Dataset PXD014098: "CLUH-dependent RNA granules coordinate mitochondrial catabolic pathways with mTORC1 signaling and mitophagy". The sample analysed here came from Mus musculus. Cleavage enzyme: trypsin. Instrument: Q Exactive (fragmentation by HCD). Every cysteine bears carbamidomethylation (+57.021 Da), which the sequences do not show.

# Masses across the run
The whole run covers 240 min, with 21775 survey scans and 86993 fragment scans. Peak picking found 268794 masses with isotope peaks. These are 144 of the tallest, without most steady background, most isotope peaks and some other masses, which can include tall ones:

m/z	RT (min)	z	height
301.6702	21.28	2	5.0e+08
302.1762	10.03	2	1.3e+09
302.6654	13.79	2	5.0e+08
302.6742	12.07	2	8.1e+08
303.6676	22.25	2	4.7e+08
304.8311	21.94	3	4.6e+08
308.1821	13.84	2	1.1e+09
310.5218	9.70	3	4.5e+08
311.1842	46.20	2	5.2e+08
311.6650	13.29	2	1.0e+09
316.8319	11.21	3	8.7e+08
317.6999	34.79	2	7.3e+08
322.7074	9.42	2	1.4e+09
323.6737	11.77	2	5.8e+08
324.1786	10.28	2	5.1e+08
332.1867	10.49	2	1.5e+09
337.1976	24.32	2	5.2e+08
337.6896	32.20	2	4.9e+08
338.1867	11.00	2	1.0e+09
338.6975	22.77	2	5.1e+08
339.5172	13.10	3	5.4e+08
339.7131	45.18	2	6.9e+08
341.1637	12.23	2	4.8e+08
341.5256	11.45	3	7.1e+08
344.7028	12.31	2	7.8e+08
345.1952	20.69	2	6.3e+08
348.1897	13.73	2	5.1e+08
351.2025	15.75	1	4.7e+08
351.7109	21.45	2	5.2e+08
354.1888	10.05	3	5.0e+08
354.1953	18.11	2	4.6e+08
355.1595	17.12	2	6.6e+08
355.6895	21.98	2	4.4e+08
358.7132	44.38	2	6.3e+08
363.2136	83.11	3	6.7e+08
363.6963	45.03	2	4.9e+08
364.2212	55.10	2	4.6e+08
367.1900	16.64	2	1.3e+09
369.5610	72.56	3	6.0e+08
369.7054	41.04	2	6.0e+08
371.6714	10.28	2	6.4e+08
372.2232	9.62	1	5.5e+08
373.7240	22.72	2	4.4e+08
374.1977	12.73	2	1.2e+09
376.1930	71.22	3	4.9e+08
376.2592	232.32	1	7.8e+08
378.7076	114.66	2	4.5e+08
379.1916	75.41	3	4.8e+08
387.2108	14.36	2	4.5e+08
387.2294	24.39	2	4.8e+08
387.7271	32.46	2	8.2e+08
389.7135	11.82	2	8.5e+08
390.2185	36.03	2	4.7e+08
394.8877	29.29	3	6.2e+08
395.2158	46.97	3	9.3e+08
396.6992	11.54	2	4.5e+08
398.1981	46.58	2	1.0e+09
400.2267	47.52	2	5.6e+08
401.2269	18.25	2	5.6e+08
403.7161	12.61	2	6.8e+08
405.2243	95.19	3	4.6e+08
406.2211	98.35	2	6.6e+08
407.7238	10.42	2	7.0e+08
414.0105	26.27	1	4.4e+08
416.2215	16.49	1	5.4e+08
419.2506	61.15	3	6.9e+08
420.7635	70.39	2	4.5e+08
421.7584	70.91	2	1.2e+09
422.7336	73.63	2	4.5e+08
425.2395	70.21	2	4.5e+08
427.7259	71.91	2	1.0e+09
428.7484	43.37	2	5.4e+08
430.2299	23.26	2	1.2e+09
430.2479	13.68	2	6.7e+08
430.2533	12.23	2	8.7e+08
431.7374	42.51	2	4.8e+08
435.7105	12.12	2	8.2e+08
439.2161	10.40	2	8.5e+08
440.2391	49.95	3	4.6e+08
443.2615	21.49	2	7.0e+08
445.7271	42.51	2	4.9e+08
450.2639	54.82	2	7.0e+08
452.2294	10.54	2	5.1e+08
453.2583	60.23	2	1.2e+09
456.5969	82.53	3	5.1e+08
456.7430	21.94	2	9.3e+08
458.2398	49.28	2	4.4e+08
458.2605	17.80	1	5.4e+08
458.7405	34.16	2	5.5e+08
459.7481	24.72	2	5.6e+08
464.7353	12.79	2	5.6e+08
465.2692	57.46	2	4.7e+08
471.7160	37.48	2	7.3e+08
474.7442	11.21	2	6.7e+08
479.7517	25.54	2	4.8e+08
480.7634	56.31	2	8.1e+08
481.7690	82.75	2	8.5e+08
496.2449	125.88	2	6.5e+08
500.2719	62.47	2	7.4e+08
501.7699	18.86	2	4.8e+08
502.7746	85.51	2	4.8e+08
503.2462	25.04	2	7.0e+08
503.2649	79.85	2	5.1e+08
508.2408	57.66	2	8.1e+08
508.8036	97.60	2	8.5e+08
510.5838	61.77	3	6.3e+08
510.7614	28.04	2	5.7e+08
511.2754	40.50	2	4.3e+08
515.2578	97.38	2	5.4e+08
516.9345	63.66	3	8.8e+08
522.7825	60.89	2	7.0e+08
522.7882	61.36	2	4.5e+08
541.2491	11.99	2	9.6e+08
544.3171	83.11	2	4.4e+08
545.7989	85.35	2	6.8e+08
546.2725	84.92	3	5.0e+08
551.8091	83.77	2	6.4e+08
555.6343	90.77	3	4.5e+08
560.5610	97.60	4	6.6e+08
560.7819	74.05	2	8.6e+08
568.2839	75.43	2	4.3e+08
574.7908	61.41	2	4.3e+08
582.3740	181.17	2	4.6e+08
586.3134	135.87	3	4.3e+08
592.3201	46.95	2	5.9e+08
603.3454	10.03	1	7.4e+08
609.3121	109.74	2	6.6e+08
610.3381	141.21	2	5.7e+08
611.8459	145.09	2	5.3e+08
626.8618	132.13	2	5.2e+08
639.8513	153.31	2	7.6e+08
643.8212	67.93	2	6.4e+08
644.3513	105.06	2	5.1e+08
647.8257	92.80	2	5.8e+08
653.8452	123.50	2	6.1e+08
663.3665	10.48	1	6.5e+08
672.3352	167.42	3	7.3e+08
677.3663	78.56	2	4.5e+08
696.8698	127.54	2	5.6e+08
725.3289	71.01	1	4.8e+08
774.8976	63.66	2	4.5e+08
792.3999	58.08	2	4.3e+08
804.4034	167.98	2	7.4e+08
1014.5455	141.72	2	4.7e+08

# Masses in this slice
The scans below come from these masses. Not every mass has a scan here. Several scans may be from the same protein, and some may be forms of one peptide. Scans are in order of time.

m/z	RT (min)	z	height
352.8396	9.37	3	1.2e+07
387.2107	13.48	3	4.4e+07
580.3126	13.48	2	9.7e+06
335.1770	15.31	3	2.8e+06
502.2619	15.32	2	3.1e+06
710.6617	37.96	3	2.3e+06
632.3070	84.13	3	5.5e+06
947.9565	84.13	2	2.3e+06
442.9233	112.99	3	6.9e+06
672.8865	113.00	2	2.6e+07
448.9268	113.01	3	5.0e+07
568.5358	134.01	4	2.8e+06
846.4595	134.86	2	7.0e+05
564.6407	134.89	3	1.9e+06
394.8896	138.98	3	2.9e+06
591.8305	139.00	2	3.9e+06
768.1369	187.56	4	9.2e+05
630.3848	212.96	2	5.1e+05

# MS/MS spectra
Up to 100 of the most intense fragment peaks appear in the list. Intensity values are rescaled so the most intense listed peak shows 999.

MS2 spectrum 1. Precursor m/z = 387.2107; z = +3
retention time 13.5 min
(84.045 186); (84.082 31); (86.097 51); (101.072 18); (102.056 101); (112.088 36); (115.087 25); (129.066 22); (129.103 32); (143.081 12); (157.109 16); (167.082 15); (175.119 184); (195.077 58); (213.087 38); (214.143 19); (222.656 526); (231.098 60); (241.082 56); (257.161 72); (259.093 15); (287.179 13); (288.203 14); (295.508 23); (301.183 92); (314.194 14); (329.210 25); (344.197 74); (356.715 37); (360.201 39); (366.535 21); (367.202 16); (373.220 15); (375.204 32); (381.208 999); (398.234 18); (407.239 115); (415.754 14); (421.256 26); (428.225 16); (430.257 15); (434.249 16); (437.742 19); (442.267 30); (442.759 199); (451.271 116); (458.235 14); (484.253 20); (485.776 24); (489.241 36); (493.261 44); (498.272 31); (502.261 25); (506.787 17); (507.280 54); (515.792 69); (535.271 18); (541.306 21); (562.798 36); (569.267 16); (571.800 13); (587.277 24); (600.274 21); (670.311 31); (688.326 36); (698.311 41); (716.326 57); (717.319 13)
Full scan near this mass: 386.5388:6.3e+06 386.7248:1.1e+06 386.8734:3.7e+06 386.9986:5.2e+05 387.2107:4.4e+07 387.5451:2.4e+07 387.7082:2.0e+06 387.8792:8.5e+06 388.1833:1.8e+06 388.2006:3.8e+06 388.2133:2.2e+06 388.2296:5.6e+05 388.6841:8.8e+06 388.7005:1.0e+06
Ranked matches:
* EEATREIRR, 99%
Protein: Sequestosome-1 (Sqstm1, Q64337)
Annotation: imm(E-H2O) = 84.045; imm(L/I) = 86.097; a1 = 102.056; imm(R-NH3) = 112.088; y1-H2O = 157.109; y1 = 175.119; y3-NH3^2+ = 214.143; y3^2+ = 222.656; a2 = 231.098; b2-H2O = 241.082; b2 = 259.093; y4^2+ = 287.179; y7^3+ = 301.183; y2-NH3 = 314.194; y8^3+ = 344.197; y5-NH3^2+ = 356.715; precursor-H2O^3+ = 381.208; y6-NH3^2+ = 407.239; y6^2+ = 415.754; y7-H2O^2+ = 442.267; y7-NH3^2+ = 442.759; y7^2+ = 451.271; int EATR = 458.235; b8-H2O^2+ = 484.253; b8^2+ = 493.261; y8-H2O^2+ = 506.787; y8-NH3^2+ = 507.280; y8^2+ = 515.792; b5-H2O = 569.267; b5 = 587.277; a6 = 688.326; b6-H2O = 698.311; b6 = 716.326

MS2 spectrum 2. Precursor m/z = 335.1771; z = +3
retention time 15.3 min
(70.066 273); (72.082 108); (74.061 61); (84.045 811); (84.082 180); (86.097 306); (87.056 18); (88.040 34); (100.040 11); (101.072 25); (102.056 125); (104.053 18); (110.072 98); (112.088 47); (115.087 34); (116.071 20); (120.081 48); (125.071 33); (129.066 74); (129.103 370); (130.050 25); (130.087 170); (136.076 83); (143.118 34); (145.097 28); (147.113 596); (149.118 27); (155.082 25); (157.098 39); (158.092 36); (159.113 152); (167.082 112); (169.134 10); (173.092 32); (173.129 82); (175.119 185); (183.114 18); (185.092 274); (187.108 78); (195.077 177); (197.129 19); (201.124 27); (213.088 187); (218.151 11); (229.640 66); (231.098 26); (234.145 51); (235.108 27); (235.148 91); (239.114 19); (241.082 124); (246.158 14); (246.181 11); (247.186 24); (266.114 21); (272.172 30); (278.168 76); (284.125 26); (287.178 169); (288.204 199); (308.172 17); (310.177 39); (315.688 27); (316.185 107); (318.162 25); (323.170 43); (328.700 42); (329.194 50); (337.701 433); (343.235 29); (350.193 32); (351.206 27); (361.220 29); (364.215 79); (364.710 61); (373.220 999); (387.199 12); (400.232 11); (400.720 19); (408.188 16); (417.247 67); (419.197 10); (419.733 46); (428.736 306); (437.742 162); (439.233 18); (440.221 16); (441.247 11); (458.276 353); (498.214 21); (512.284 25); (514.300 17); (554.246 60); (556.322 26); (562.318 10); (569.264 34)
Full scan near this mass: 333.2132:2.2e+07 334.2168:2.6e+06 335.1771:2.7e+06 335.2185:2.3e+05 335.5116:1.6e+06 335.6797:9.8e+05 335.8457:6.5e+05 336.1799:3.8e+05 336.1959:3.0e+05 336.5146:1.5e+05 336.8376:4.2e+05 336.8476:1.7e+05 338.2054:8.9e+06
Compared with scan 1, the neutral mass is about 156.10 Da lighter. Recurring here: that scan's y1. Shifted by that mass, divided by the ion's charge: that scan's y6^2+ to 337.701 (y5^2+ here), y7^2+ to 373.220 (y6^2+ here), y8^2+ to 437.742 (y7^2+ here).
Ranked matches:
* EEATREIR, 99%
Protein: Sequestosome-1 (Sqstm1, Q64337)
Annotation: imm(T) = 74.061; imm(E-H2O) = 84.045; imm(L/I) = 86.097; a1 = 102.056; imm(R-NH3) = 112.088; y1-NH3 = 158.092; y1 = 175.119; a2 = 231.098; b2-H2O = 241.082; y4^2+ = 287.178; y2 = 288.204; y5-H2O^2+ = 328.700; int ATR = 329.194; y5^2+ = 337.701; y6-H2O^2+ = 364.215; y6-NH3^2+ = 364.710; y6^2+ = 373.220; int TRE = 387.199; y3 = 417.247; y7-H2O^2+ = 428.736; y7^2+ = 437.742; y4-NH3 = 556.322; b5-H2O = 569.264

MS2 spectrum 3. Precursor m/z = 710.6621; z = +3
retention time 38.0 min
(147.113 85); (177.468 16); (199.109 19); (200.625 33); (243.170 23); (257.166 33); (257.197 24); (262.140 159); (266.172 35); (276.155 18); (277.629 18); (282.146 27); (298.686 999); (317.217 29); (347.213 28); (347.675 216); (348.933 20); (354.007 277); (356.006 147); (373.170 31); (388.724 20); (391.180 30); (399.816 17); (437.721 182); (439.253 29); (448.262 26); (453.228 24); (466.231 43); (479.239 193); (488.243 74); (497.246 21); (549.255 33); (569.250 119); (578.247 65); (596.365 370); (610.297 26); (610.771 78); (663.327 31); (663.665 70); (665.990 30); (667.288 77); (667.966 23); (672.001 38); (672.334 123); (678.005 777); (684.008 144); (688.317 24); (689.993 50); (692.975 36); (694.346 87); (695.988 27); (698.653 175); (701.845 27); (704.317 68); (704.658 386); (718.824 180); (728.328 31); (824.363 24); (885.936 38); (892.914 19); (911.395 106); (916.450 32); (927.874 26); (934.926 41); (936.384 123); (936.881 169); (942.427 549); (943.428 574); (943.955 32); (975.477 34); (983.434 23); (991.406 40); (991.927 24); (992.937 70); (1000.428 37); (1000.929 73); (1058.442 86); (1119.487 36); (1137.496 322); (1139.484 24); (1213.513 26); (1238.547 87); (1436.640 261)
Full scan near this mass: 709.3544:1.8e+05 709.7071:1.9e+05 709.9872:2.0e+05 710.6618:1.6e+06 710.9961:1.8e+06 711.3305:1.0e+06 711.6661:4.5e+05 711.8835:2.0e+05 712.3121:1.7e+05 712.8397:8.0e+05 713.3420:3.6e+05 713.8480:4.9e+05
Ranked matches:
* RSRLT(+79.97)PTTPESSSTGTEDK, 80%
* RS(+79.97)RLTPTTPESSSTGTEDK, 20%
The peaks do not settle the modification site.
Protein: Sequestosome-1 (Sqstm1, Q64337)
Annotation under the best match: y1 = 147.113; int PT = 199.109; b3^2+ = 200.625; b4^2+ = 257.166; y2 = 262.140; b5-H3PO4^2+ = 298.686; b6-H3PO4^2+ = 347.213; b5^2+ = 347.675; y3-H2O = 373.170; y3 = 391.180; b7-H2O^2+ = 437.721; b8-H3PO4^2+ = 448.262; b8-H2O^2+ = 488.243; b8^2+ = 497.246; y5 = 549.255; y11^2+ = 569.250; b5-H3PO4 = 596.365; b10^2+ = 610.297; y12-H2O^2+ = 610.771; precursor-H3PO4^3+ = 678.005; b12-H2O^2+ = 688.317; b5 = 694.346; precursor-H2O^3+ = 704.658; y14^2+ = 718.824; y8 = 824.363; b17-H3PO4^2+ = 885.936; y9 = 911.395; b17^2+ = 934.926; b8-H2O = 975.477; b18-H2O^2+ = 983.434; y11-H2O = 1119.487; y11 = 1137.496; y12 = 1238.547; y14 = 1436.640

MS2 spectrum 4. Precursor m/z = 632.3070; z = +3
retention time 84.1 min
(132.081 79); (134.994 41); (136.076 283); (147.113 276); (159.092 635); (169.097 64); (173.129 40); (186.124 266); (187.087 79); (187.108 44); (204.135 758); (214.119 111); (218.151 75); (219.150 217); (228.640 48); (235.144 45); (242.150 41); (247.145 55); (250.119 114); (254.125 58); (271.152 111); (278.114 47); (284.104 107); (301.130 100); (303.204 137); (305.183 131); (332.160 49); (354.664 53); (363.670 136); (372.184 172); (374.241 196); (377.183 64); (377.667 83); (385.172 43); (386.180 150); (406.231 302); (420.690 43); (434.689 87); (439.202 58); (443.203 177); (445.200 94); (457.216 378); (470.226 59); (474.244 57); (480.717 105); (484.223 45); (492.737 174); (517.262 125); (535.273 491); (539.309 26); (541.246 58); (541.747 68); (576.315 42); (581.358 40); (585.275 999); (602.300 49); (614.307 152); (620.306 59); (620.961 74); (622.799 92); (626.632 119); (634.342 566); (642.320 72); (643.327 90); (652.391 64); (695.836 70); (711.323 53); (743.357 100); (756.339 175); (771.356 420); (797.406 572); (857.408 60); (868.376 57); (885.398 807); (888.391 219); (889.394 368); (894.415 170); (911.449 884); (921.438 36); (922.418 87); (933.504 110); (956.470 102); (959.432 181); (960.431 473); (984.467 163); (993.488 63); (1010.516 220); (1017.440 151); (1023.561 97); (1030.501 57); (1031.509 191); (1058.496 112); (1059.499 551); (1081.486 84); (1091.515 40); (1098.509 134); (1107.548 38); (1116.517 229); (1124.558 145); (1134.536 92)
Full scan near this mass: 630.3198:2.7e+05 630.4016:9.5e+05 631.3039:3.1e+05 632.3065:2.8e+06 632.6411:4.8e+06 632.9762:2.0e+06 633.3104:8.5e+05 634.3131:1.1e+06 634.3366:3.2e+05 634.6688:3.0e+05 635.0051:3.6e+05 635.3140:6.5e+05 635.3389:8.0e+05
Ranked matches:
* NRADQWNVNYVETSAK, 99%
Protein: Ras-related protein Ral-A (Rala, P63321)
Annotation: imm(Y) = 136.076; y1 = 147.113; imm(W) = 159.092; int NV-CO = 186.124; int NV = 214.119; y2 = 218.151; int NY-CO = 250.119; b2-NH3 = 254.125; b2 = 271.152; int NY = 278.114; int WN = 301.130; y3 = 305.183; int VNY = 377.183; b6-NH3^2+ = 377.667; b6^2+ = 386.180; y4 = 406.231; b7-NH3^2+ = 434.689; b4-H2O = 439.202; b7^2+ = 443.203; b4 = 457.216; b8-NH3^2+ = 484.223; b8^2+ = 492.737; y5-H2O = 517.262; y5 = 535.273; b9-NH3^2+ = 541.246; b9-NH3^2+ iso1 = 541.747; b5 = 585.275; precursor-NH3^3+ = 626.632; y6 = 634.342; a6 = 743.357; b6 = 771.356; y7 = 797.406; a7 = 857.408; b7-NH3 = 868.376; b7 = 885.398; y8-NH3 = 894.415; y8 = 911.449; a8 = 956.470; b8 = 984.467; y9-NH3 = 993.488; y9 = 1010.516; b9-NH3 = 1081.486; b9 = 1098.509; y10 = 1124.558

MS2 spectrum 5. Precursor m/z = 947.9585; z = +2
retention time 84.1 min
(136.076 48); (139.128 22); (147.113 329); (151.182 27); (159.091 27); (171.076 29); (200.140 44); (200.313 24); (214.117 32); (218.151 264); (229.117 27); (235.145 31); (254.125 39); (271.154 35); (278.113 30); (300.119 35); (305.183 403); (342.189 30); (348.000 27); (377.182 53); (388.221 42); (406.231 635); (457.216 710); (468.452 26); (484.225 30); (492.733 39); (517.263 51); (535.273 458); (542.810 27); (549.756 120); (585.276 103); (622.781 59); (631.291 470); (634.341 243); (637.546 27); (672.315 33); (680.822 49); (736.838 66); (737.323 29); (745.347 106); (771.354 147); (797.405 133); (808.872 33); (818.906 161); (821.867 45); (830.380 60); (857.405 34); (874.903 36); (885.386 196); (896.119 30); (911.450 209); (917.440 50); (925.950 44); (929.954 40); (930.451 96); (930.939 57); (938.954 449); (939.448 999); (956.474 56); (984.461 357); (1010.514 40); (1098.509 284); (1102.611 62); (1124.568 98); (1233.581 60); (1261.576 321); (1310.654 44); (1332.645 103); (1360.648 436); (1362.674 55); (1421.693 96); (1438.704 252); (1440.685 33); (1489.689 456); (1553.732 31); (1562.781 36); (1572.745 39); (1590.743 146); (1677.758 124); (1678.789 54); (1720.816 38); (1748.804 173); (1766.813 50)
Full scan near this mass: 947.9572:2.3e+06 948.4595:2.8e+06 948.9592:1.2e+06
Same neutral mass as scan 4, in a different charge state and at about the same time. Recurring here: scan 4's y3, y4, y5, y6, y7, y8, y9 and y10.
Ranked matches:
* NRADQWNVNYVETSAK, 99%
Protein: Ras-related protein Ral-A (Rala, P63321)
Annotation: imm(Y) = 136.076; y1 = 147.113; imm(W) = 159.091; y2-H2O = 200.140; int NV = 214.117; y2 = 218.151; int VE = 229.117; b2-NH3 = 254.125; b2 = 271.154; int NY = 278.113; y3 = 305.183; b3 = 342.189; int VNY = 377.182; y4-H2O = 388.221; y4 = 406.231; b4 = 457.216; b8-NH3^2+ = 484.225; b8^2+ = 492.733; y5-H2O = 517.263; y5 = 535.273; b9^2+ = 549.756; b5 = 585.276; b10-NH3^2+ = 622.781; b10^2+ = 631.291; y6 = 634.341; b11-NH3^2+ = 672.315; b11^2+ = 680.822; b12-NH3^2+ = 736.838; b12^2+ = 745.347; b6 = 771.354; y7 = 797.405; b14-H2O^2+ = 830.380; a7 = 857.405; b15^2+ = 874.903; b7 = 885.386; y8 = 911.450; precursor-H2O^2+ = 938.954; precursor-NH3^2+ = 939.448; a8 = 956.474; b8 = 984.461; y9 = 1010.514; b9 = 1098.509; y10 = 1124.568; a10 = 1233.581; b10 = 1261.576; y11 = 1310.654; a11 = 1332.645; b11 = 1360.648; y12-NH3 = 1421.693; y12 = 1438.704; b12 = 1489.689; y13 = 1553.732; b13-H2O = 1572.745; b13 = 1590.743; b14 = 1677.758; a15 = 1720.816; b15 = 1748.804

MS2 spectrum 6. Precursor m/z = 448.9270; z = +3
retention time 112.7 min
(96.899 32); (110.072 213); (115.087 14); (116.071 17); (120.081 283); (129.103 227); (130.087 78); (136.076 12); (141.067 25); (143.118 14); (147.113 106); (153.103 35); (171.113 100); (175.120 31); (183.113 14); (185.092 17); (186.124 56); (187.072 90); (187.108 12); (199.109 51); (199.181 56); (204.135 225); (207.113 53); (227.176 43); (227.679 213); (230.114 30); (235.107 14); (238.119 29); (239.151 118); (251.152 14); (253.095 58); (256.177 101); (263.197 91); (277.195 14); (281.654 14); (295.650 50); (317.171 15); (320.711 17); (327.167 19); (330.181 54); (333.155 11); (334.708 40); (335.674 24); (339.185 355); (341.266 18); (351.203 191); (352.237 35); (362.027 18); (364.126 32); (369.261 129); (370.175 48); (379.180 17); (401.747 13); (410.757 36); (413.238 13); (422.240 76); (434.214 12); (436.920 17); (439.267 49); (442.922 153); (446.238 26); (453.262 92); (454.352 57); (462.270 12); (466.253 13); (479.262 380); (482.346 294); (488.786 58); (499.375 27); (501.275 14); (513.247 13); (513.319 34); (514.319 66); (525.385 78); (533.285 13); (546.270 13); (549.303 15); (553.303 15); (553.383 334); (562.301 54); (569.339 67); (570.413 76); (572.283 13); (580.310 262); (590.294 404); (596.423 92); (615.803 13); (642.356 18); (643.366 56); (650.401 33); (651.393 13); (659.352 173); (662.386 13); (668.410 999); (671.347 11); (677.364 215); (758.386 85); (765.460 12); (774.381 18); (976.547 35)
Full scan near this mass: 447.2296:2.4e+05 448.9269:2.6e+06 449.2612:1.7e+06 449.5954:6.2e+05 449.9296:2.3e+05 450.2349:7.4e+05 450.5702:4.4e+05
Ranked matches:
* VRLLADPTGAFGK, 99%
Protein: Peroxiredoxin-5, mitochondrial (Prdx5, P99029)
Annotation: imm(F) = 120.081; y1-H2O = 129.103; y1-NH3 = 130.087; y1 = 147.113; int PT-CO = 171.113; y2-H2O = 186.124; int AD = 187.072; y2-NH3 = 187.108; int PT = 199.109; int LL-CO = 199.181; y2 = 204.135; int LL = 227.176; int TGA = 230.114; b2-NH3 = 239.151; b2 = 256.177; b5^2+ = 277.195; y6-H2O^2+ = 281.654; int PTGA = 327.167; y7-H2O^2+ = 330.181; int GAFG = 333.155; b6^2+ = 334.708; y7^2+ = 339.185; a3 = 341.266; y3 = 351.203; b3-NH3 = 352.237; b3 = 369.261; int LLAD = 413.238; y4 = 422.240; precursor-H2O^3+ = 442.922; b9-H2O^2+ = 453.262; a4 = 454.352; b9^2+ = 462.270; y5 = 479.262; b4 = 482.346; b10-H2O^2+ = 488.786; a5 = 525.385; b5 = 553.383; y6-H2O = 562.301; y6 = 580.310; b6-H2O = 650.401; y7-H2O = 659.352; b6 = 668.410; y7 = 677.364; b7 = 765.460; y8-H2O = 774.381

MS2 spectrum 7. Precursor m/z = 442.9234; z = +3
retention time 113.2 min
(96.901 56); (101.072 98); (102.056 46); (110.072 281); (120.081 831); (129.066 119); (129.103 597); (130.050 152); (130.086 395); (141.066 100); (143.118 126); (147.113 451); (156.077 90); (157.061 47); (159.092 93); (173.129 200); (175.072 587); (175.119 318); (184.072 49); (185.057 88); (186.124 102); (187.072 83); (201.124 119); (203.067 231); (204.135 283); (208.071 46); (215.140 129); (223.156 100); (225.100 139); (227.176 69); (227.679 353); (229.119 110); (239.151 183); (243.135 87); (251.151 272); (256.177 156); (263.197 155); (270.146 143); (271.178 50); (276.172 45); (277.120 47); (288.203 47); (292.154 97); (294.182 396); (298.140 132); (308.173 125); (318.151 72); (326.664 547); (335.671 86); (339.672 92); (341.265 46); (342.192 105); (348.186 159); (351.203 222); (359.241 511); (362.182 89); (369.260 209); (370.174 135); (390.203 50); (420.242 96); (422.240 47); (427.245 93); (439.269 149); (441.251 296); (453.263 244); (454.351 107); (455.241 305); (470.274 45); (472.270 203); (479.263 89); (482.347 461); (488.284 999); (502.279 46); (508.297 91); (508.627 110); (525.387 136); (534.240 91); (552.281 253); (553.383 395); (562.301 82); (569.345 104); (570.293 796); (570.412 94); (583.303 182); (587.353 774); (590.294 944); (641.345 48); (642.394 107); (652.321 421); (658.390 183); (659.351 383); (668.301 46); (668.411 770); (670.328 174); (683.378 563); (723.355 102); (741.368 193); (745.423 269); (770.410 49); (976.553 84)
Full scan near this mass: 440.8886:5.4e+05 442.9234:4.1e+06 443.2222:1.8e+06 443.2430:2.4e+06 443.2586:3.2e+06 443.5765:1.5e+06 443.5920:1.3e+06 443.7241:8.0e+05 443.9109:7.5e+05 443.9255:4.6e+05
Compared with scan 6, this peptide measures about 18.01 Da lighter. Recurring here: that scan's b4, b5, b6, y1, y2, y3, y4 and y5. Shifted by that mass, divided by the ion's charge: that scan's b9^2+ to 453.263, y6 to 562.301, y7 to 659.351.
Ranked matches:
* VRLLADPT(-18.01)GAFGK, 90%
Protein: Peroxiredoxin-5, mitochondrial (Prdx5, P99029)
Annotation: imm(F) = 120.081; y1-H2O = 129.103; y1-NH3 = 130.086; y1 = 147.113; y2-H2O = 186.124; y2 = 204.135; b2-NH3 = 239.151; b2 = 256.177; a3 = 341.265; y3 = 351.203; b3 = 369.260; y4 = 422.240; b9^2+ = 453.263; a4 = 454.351; y5 = 479.263; b4 = 482.347; a5 = 525.387; b5 = 553.383; y6 = 562.301; y7-H2O = 641.345; y7 = 659.351; b6 = 668.411; b10 = 976.553

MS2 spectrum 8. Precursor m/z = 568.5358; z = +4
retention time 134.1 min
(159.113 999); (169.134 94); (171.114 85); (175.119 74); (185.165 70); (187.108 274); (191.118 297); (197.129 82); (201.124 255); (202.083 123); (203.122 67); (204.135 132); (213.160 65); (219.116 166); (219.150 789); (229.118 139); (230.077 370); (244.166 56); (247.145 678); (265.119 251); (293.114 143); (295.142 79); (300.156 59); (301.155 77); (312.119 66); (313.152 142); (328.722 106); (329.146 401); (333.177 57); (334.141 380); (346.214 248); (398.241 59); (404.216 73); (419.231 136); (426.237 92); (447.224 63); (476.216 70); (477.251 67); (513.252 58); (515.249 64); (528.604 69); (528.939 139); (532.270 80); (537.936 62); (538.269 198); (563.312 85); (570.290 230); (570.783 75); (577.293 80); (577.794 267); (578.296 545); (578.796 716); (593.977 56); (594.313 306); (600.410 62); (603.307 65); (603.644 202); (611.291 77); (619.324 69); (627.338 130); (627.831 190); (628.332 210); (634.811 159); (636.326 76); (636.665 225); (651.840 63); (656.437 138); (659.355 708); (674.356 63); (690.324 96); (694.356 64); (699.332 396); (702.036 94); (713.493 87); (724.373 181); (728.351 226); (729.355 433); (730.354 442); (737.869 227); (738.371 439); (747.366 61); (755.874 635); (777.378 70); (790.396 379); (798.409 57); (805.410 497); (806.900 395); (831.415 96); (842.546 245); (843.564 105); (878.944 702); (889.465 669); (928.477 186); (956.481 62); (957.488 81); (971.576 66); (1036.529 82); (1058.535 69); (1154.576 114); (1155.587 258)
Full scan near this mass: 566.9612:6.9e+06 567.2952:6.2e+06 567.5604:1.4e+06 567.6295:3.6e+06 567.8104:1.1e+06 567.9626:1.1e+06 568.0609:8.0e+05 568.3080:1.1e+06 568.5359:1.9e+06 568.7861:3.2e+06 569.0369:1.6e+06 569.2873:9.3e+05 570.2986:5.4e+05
Ranked matches:
* SVNDVFVIEEWGRAHQAEGK, 99%
Protein: Peroxiredoxin-5, mitochondrial (Prdx5, P99029)
Annotation: a2 = 159.113; b2 = 187.108; y2 = 204.135; b3 = 301.155; int VND = 329.146; y3 = 333.177; int VFV = 346.214; y4 = 404.216; int NDVF = 476.216; y9^2+ = 477.251; b5 = 515.249; y5 = 532.270; y10^2+ = 570.290; y16^3+ = 619.324; y11^2+ = 634.811; y12-H2O^2+ = 690.324; y12^2+ = 699.332; y13-NH3^2+ = 747.366; y13^2+ = 755.874; y14^2+ = 805.410; y15^2+ = 878.944; y16^2+ = 928.477

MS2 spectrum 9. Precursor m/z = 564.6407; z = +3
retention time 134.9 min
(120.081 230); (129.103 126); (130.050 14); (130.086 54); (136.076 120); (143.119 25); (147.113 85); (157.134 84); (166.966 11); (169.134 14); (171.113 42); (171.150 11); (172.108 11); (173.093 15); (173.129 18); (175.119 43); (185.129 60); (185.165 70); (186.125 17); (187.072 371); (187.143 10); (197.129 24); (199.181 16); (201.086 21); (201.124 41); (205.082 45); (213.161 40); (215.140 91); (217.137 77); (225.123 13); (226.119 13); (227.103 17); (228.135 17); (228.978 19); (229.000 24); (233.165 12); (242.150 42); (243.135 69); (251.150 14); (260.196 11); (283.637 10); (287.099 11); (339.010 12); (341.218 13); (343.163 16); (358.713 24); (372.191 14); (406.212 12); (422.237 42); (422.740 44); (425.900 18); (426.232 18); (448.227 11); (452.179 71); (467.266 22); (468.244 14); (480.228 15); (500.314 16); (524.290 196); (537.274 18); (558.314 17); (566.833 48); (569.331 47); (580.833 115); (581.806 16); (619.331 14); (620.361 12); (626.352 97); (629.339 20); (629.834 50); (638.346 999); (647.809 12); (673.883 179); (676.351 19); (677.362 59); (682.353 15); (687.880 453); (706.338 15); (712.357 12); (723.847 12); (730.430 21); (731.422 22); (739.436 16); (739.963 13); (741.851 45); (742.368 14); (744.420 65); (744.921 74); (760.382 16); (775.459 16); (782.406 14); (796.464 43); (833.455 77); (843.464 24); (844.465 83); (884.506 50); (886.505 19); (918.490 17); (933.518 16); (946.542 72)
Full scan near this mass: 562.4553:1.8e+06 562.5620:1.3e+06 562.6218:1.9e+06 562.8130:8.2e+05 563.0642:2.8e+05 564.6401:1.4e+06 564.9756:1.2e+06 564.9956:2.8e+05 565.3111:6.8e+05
Ranked matches:
* IQVRLGEHNIDVLEG, 95%
Protein: Trypsin (P00761, Sus scrofa), a common contaminant
Annotation: int LG-CO = 143.119; int LG = 171.113; int VL-CO = 185.165; y2-H2O = 187.072; y2 = 205.082; int VL = 213.161; int LE-CO = 215.140; b2-NH3 = 225.123; int QV = 228.135; b2 = 242.150; int LE = 243.135; b3 = 341.218; int NID = 343.163; b8^2+ = 467.266; b9^2+ = 524.290; b10^2+ = 580.833; b11-H2O^2+ = 629.339; b11-NH3^2+ = 629.834; b11^2+ = 638.346; y12^2+ = 676.351; b12^2+ = 687.880; y7-NH3 = 742.368; b13^2+ = 744.420; b13^2+ iso1 = 744.921; b7 = 796.464; b8 = 933.518

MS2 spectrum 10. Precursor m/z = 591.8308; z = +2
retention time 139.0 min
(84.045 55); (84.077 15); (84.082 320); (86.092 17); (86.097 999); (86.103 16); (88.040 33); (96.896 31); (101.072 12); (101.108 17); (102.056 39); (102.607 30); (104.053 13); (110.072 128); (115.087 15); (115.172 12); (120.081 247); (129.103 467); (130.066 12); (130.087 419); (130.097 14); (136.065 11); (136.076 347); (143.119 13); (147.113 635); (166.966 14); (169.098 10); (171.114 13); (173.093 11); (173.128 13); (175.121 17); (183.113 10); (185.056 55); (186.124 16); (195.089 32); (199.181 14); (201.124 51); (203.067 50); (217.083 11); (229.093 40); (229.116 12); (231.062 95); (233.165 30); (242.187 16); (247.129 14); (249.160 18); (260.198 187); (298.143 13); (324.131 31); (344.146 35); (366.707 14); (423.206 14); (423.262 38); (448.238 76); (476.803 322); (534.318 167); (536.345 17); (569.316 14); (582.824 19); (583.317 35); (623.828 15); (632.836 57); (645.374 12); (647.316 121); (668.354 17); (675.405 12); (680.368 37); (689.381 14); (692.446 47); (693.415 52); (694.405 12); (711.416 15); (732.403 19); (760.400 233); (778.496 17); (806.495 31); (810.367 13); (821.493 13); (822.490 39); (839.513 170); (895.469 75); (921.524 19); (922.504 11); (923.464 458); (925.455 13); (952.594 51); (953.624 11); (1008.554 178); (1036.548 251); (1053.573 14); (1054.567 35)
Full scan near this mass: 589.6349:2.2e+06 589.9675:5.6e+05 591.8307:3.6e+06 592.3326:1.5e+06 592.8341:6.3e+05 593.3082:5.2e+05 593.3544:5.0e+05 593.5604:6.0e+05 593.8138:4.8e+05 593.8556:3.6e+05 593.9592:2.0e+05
Ranked matches:
* DDIFRIYIK, 99%
Protein: Sequestosome-1 (Sqstm1, Q64337)
Annotation: imm(K-NH3) = 84.082; imm(L/I) = 86.097; a1 = 88.040; imm(K) = 101.108; imm(F) = 120.081; y1-H2O = 129.103; y1-NH3 = 130.087; imm(Y) = 136.076; y1 = 147.113; int DI-CO = 201.124; a2 = 203.067; int DI = 229.116; b2 = 231.062; y2-H2O = 242.187; y2 = 260.198; b3 = 344.146; y3 = 423.262; y7^2+ = 476.803; y8^2+ = 534.318; y4 = 536.345; precursor-H2O^2+ = 582.824; precursor-NH3^2+ = 583.317; b5 = 647.316; y5 = 692.446; a6 = 732.403; b6 = 760.400; y6-NH3 = 822.490; y6 = 839.513; a7 = 895.469; b7 = 923.464; y7 = 952.594; a8 = 1008.554; b8 = 1036.548

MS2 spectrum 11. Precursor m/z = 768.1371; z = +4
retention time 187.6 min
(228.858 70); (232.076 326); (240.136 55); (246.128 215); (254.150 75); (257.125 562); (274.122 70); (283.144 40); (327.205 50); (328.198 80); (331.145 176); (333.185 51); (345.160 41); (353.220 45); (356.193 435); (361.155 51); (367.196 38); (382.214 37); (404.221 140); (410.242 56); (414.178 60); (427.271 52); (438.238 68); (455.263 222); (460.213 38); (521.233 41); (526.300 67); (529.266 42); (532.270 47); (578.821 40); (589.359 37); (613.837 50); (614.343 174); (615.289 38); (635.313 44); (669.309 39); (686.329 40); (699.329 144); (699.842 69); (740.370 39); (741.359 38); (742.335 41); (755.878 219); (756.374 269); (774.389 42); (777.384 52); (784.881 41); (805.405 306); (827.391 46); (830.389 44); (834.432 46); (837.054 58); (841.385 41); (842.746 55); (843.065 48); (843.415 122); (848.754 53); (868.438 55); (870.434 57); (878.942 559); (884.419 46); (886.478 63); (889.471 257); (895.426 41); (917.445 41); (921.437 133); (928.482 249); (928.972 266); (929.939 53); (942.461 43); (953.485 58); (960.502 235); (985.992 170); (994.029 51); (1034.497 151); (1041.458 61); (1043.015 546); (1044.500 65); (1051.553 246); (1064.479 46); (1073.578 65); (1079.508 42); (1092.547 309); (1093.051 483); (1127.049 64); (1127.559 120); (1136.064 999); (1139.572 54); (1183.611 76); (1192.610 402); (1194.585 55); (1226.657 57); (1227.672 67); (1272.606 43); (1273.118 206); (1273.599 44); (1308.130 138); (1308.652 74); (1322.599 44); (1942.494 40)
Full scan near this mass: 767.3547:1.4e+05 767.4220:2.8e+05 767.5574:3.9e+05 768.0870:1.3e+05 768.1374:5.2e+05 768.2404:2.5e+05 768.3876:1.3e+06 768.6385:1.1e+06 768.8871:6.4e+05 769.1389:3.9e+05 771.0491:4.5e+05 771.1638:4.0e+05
Relative to scan 8, the neutral mass is about 798.41 Da heavier. Recurring here: that scan's y4, y5, y12^2+, y13^2+, y14^2+, y15^2+ and y16^2+.
Ranked matches:
* GAQVVACLSVNDVFVIEEWGRAHQAEGK, 99%
Protein: Peroxiredoxin-5, mitochondrial (Prdx5, P99029)
Annotation: int AC = 232.076; int CL-CO = 246.128; b3 = 257.125; int CL = 274.122; int QVV = 327.205; a4 = 328.198; int VAC = 331.145; int ACL = 345.160; b4 = 356.193; int CLS = 361.155; y4 = 404.221; b5-NH3 = 438.238; b5 = 455.263; b6 = 526.300; y5 = 532.270; b7-NH3 = 669.309; b7 = 686.329; y12^2+ = 699.329; y7 = 740.370; y13^2+ = 755.878; y13^2+ iso1 = 756.374; y14^2+ = 805.405; y22^3+ = 848.754; b9-H2O = 868.438; y15-NH3^2+ = 870.434; y15^2+ = 878.942; y16^2+ = 928.482; y9 = 953.485; y17^2+ = 985.992; y18-NH3^2+ = 1034.497; y18^2+ = 1043.015; y19^2+ = 1092.547; y19^2+ iso1 = 1093.051; y20-H2O^2+ = 1127.049; y20-NH3^2+ = 1127.559; y20^2+ = 1136.064; y10 = 1139.572; y21-H2O^2+ = 1183.611; y21^2+ = 1192.610; y22^2+ = 1272.606; y23^2+ = 1308.130

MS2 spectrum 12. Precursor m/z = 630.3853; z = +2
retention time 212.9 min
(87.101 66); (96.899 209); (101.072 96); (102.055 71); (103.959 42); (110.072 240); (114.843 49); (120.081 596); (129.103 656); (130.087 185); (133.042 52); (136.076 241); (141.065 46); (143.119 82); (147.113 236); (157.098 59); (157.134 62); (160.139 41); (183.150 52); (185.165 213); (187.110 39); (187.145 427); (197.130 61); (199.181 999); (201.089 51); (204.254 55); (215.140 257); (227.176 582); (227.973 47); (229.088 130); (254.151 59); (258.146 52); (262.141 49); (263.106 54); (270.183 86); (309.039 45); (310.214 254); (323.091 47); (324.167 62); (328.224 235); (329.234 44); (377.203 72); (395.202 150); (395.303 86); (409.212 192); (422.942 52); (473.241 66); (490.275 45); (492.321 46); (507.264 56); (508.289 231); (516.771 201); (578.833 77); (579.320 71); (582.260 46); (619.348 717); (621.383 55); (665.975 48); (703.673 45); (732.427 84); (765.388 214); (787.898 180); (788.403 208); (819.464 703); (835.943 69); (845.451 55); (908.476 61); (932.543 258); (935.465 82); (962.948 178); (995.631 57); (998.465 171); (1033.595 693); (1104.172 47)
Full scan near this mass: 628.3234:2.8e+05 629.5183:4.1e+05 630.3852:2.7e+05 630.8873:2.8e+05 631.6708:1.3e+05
Ranked matches:
* LLTLSLPLFDK, 99%
Protein: Ubl carboxyl-terminal hydrolase 18 (Usp18, Q9WTV6)
Annotation: imm(F) = 120.081; y1-H2O = 129.103; y1-NH3 = 130.087; y1 = 147.113; int LT-CO = 187.145; int LT-H2O = 197.130; a2 = 199.181; int LT = 215.140; b2 = 227.176; y2 = 262.141; int FD = 263.106; b3-H2O = 310.214; b3 = 328.224; y3 = 409.212; int PLFD = 473.241; y5 = 619.348; precursor-H2O^2+ = 621.383; y6 = 732.427; y7 = 819.464; y8 = 932.543; y9 = 1033.595

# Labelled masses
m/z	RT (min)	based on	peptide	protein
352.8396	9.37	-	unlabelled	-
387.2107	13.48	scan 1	EEATREIRR	Sqstm1
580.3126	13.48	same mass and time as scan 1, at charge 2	EEATREIRR	Sqstm1
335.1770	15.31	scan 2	EEATREIR	Sqstm1
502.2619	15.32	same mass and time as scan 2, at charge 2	EEATREIR	Sqstm1
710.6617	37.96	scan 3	RSRLT(+79.97)PTTPESSSTGTEDK (site uncertain)	Sqstm1
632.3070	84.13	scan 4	NRADQWNVNYVETSAK	Rala
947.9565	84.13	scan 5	NRADQWNVNYVETSAK	Rala
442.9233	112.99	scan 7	VRLLADPT(-18.01)GAFGK	Prdx5
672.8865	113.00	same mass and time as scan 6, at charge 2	VRLLADPTGAFGK	Prdx5
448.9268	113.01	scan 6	VRLLADPTGAFGK	Prdx5
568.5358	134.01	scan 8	SVNDVFVIEEWGRAHQAEGK	Prdx5
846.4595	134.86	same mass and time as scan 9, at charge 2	IQVRLGEHNIDVLEG	Trypsin (P00761) of Sus scrofa, a contaminant
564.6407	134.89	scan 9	IQVRLGEHNIDVLEG	Trypsin (P00761) of Sus scrofa, a contaminant
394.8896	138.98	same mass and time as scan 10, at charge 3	DDIFRIYIK	Sqstm1
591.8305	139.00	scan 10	DDIFRIYIK	Sqstm1
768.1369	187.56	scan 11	GAQVVACLSVNDVFVIEEWGRAHQAEGK	Prdx5
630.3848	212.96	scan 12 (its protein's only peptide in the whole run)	LLTLSLPLFDK	Usp18 (rests on one peptide)

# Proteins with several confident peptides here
- Scans 1, 2, 3 and 10: 4 peptides of Sequestosome-1 (Sqstm1, Q64337). These scans cover residues 14-22, 92-100 and 265-283 of its 442 residues.
- Scans 6, 7, 8 and 11: 3 peptides of Peroxiredoxin-5, mitochondrial (Prdx5, P99029). These scans cover residues 115-155 of its 210 residues.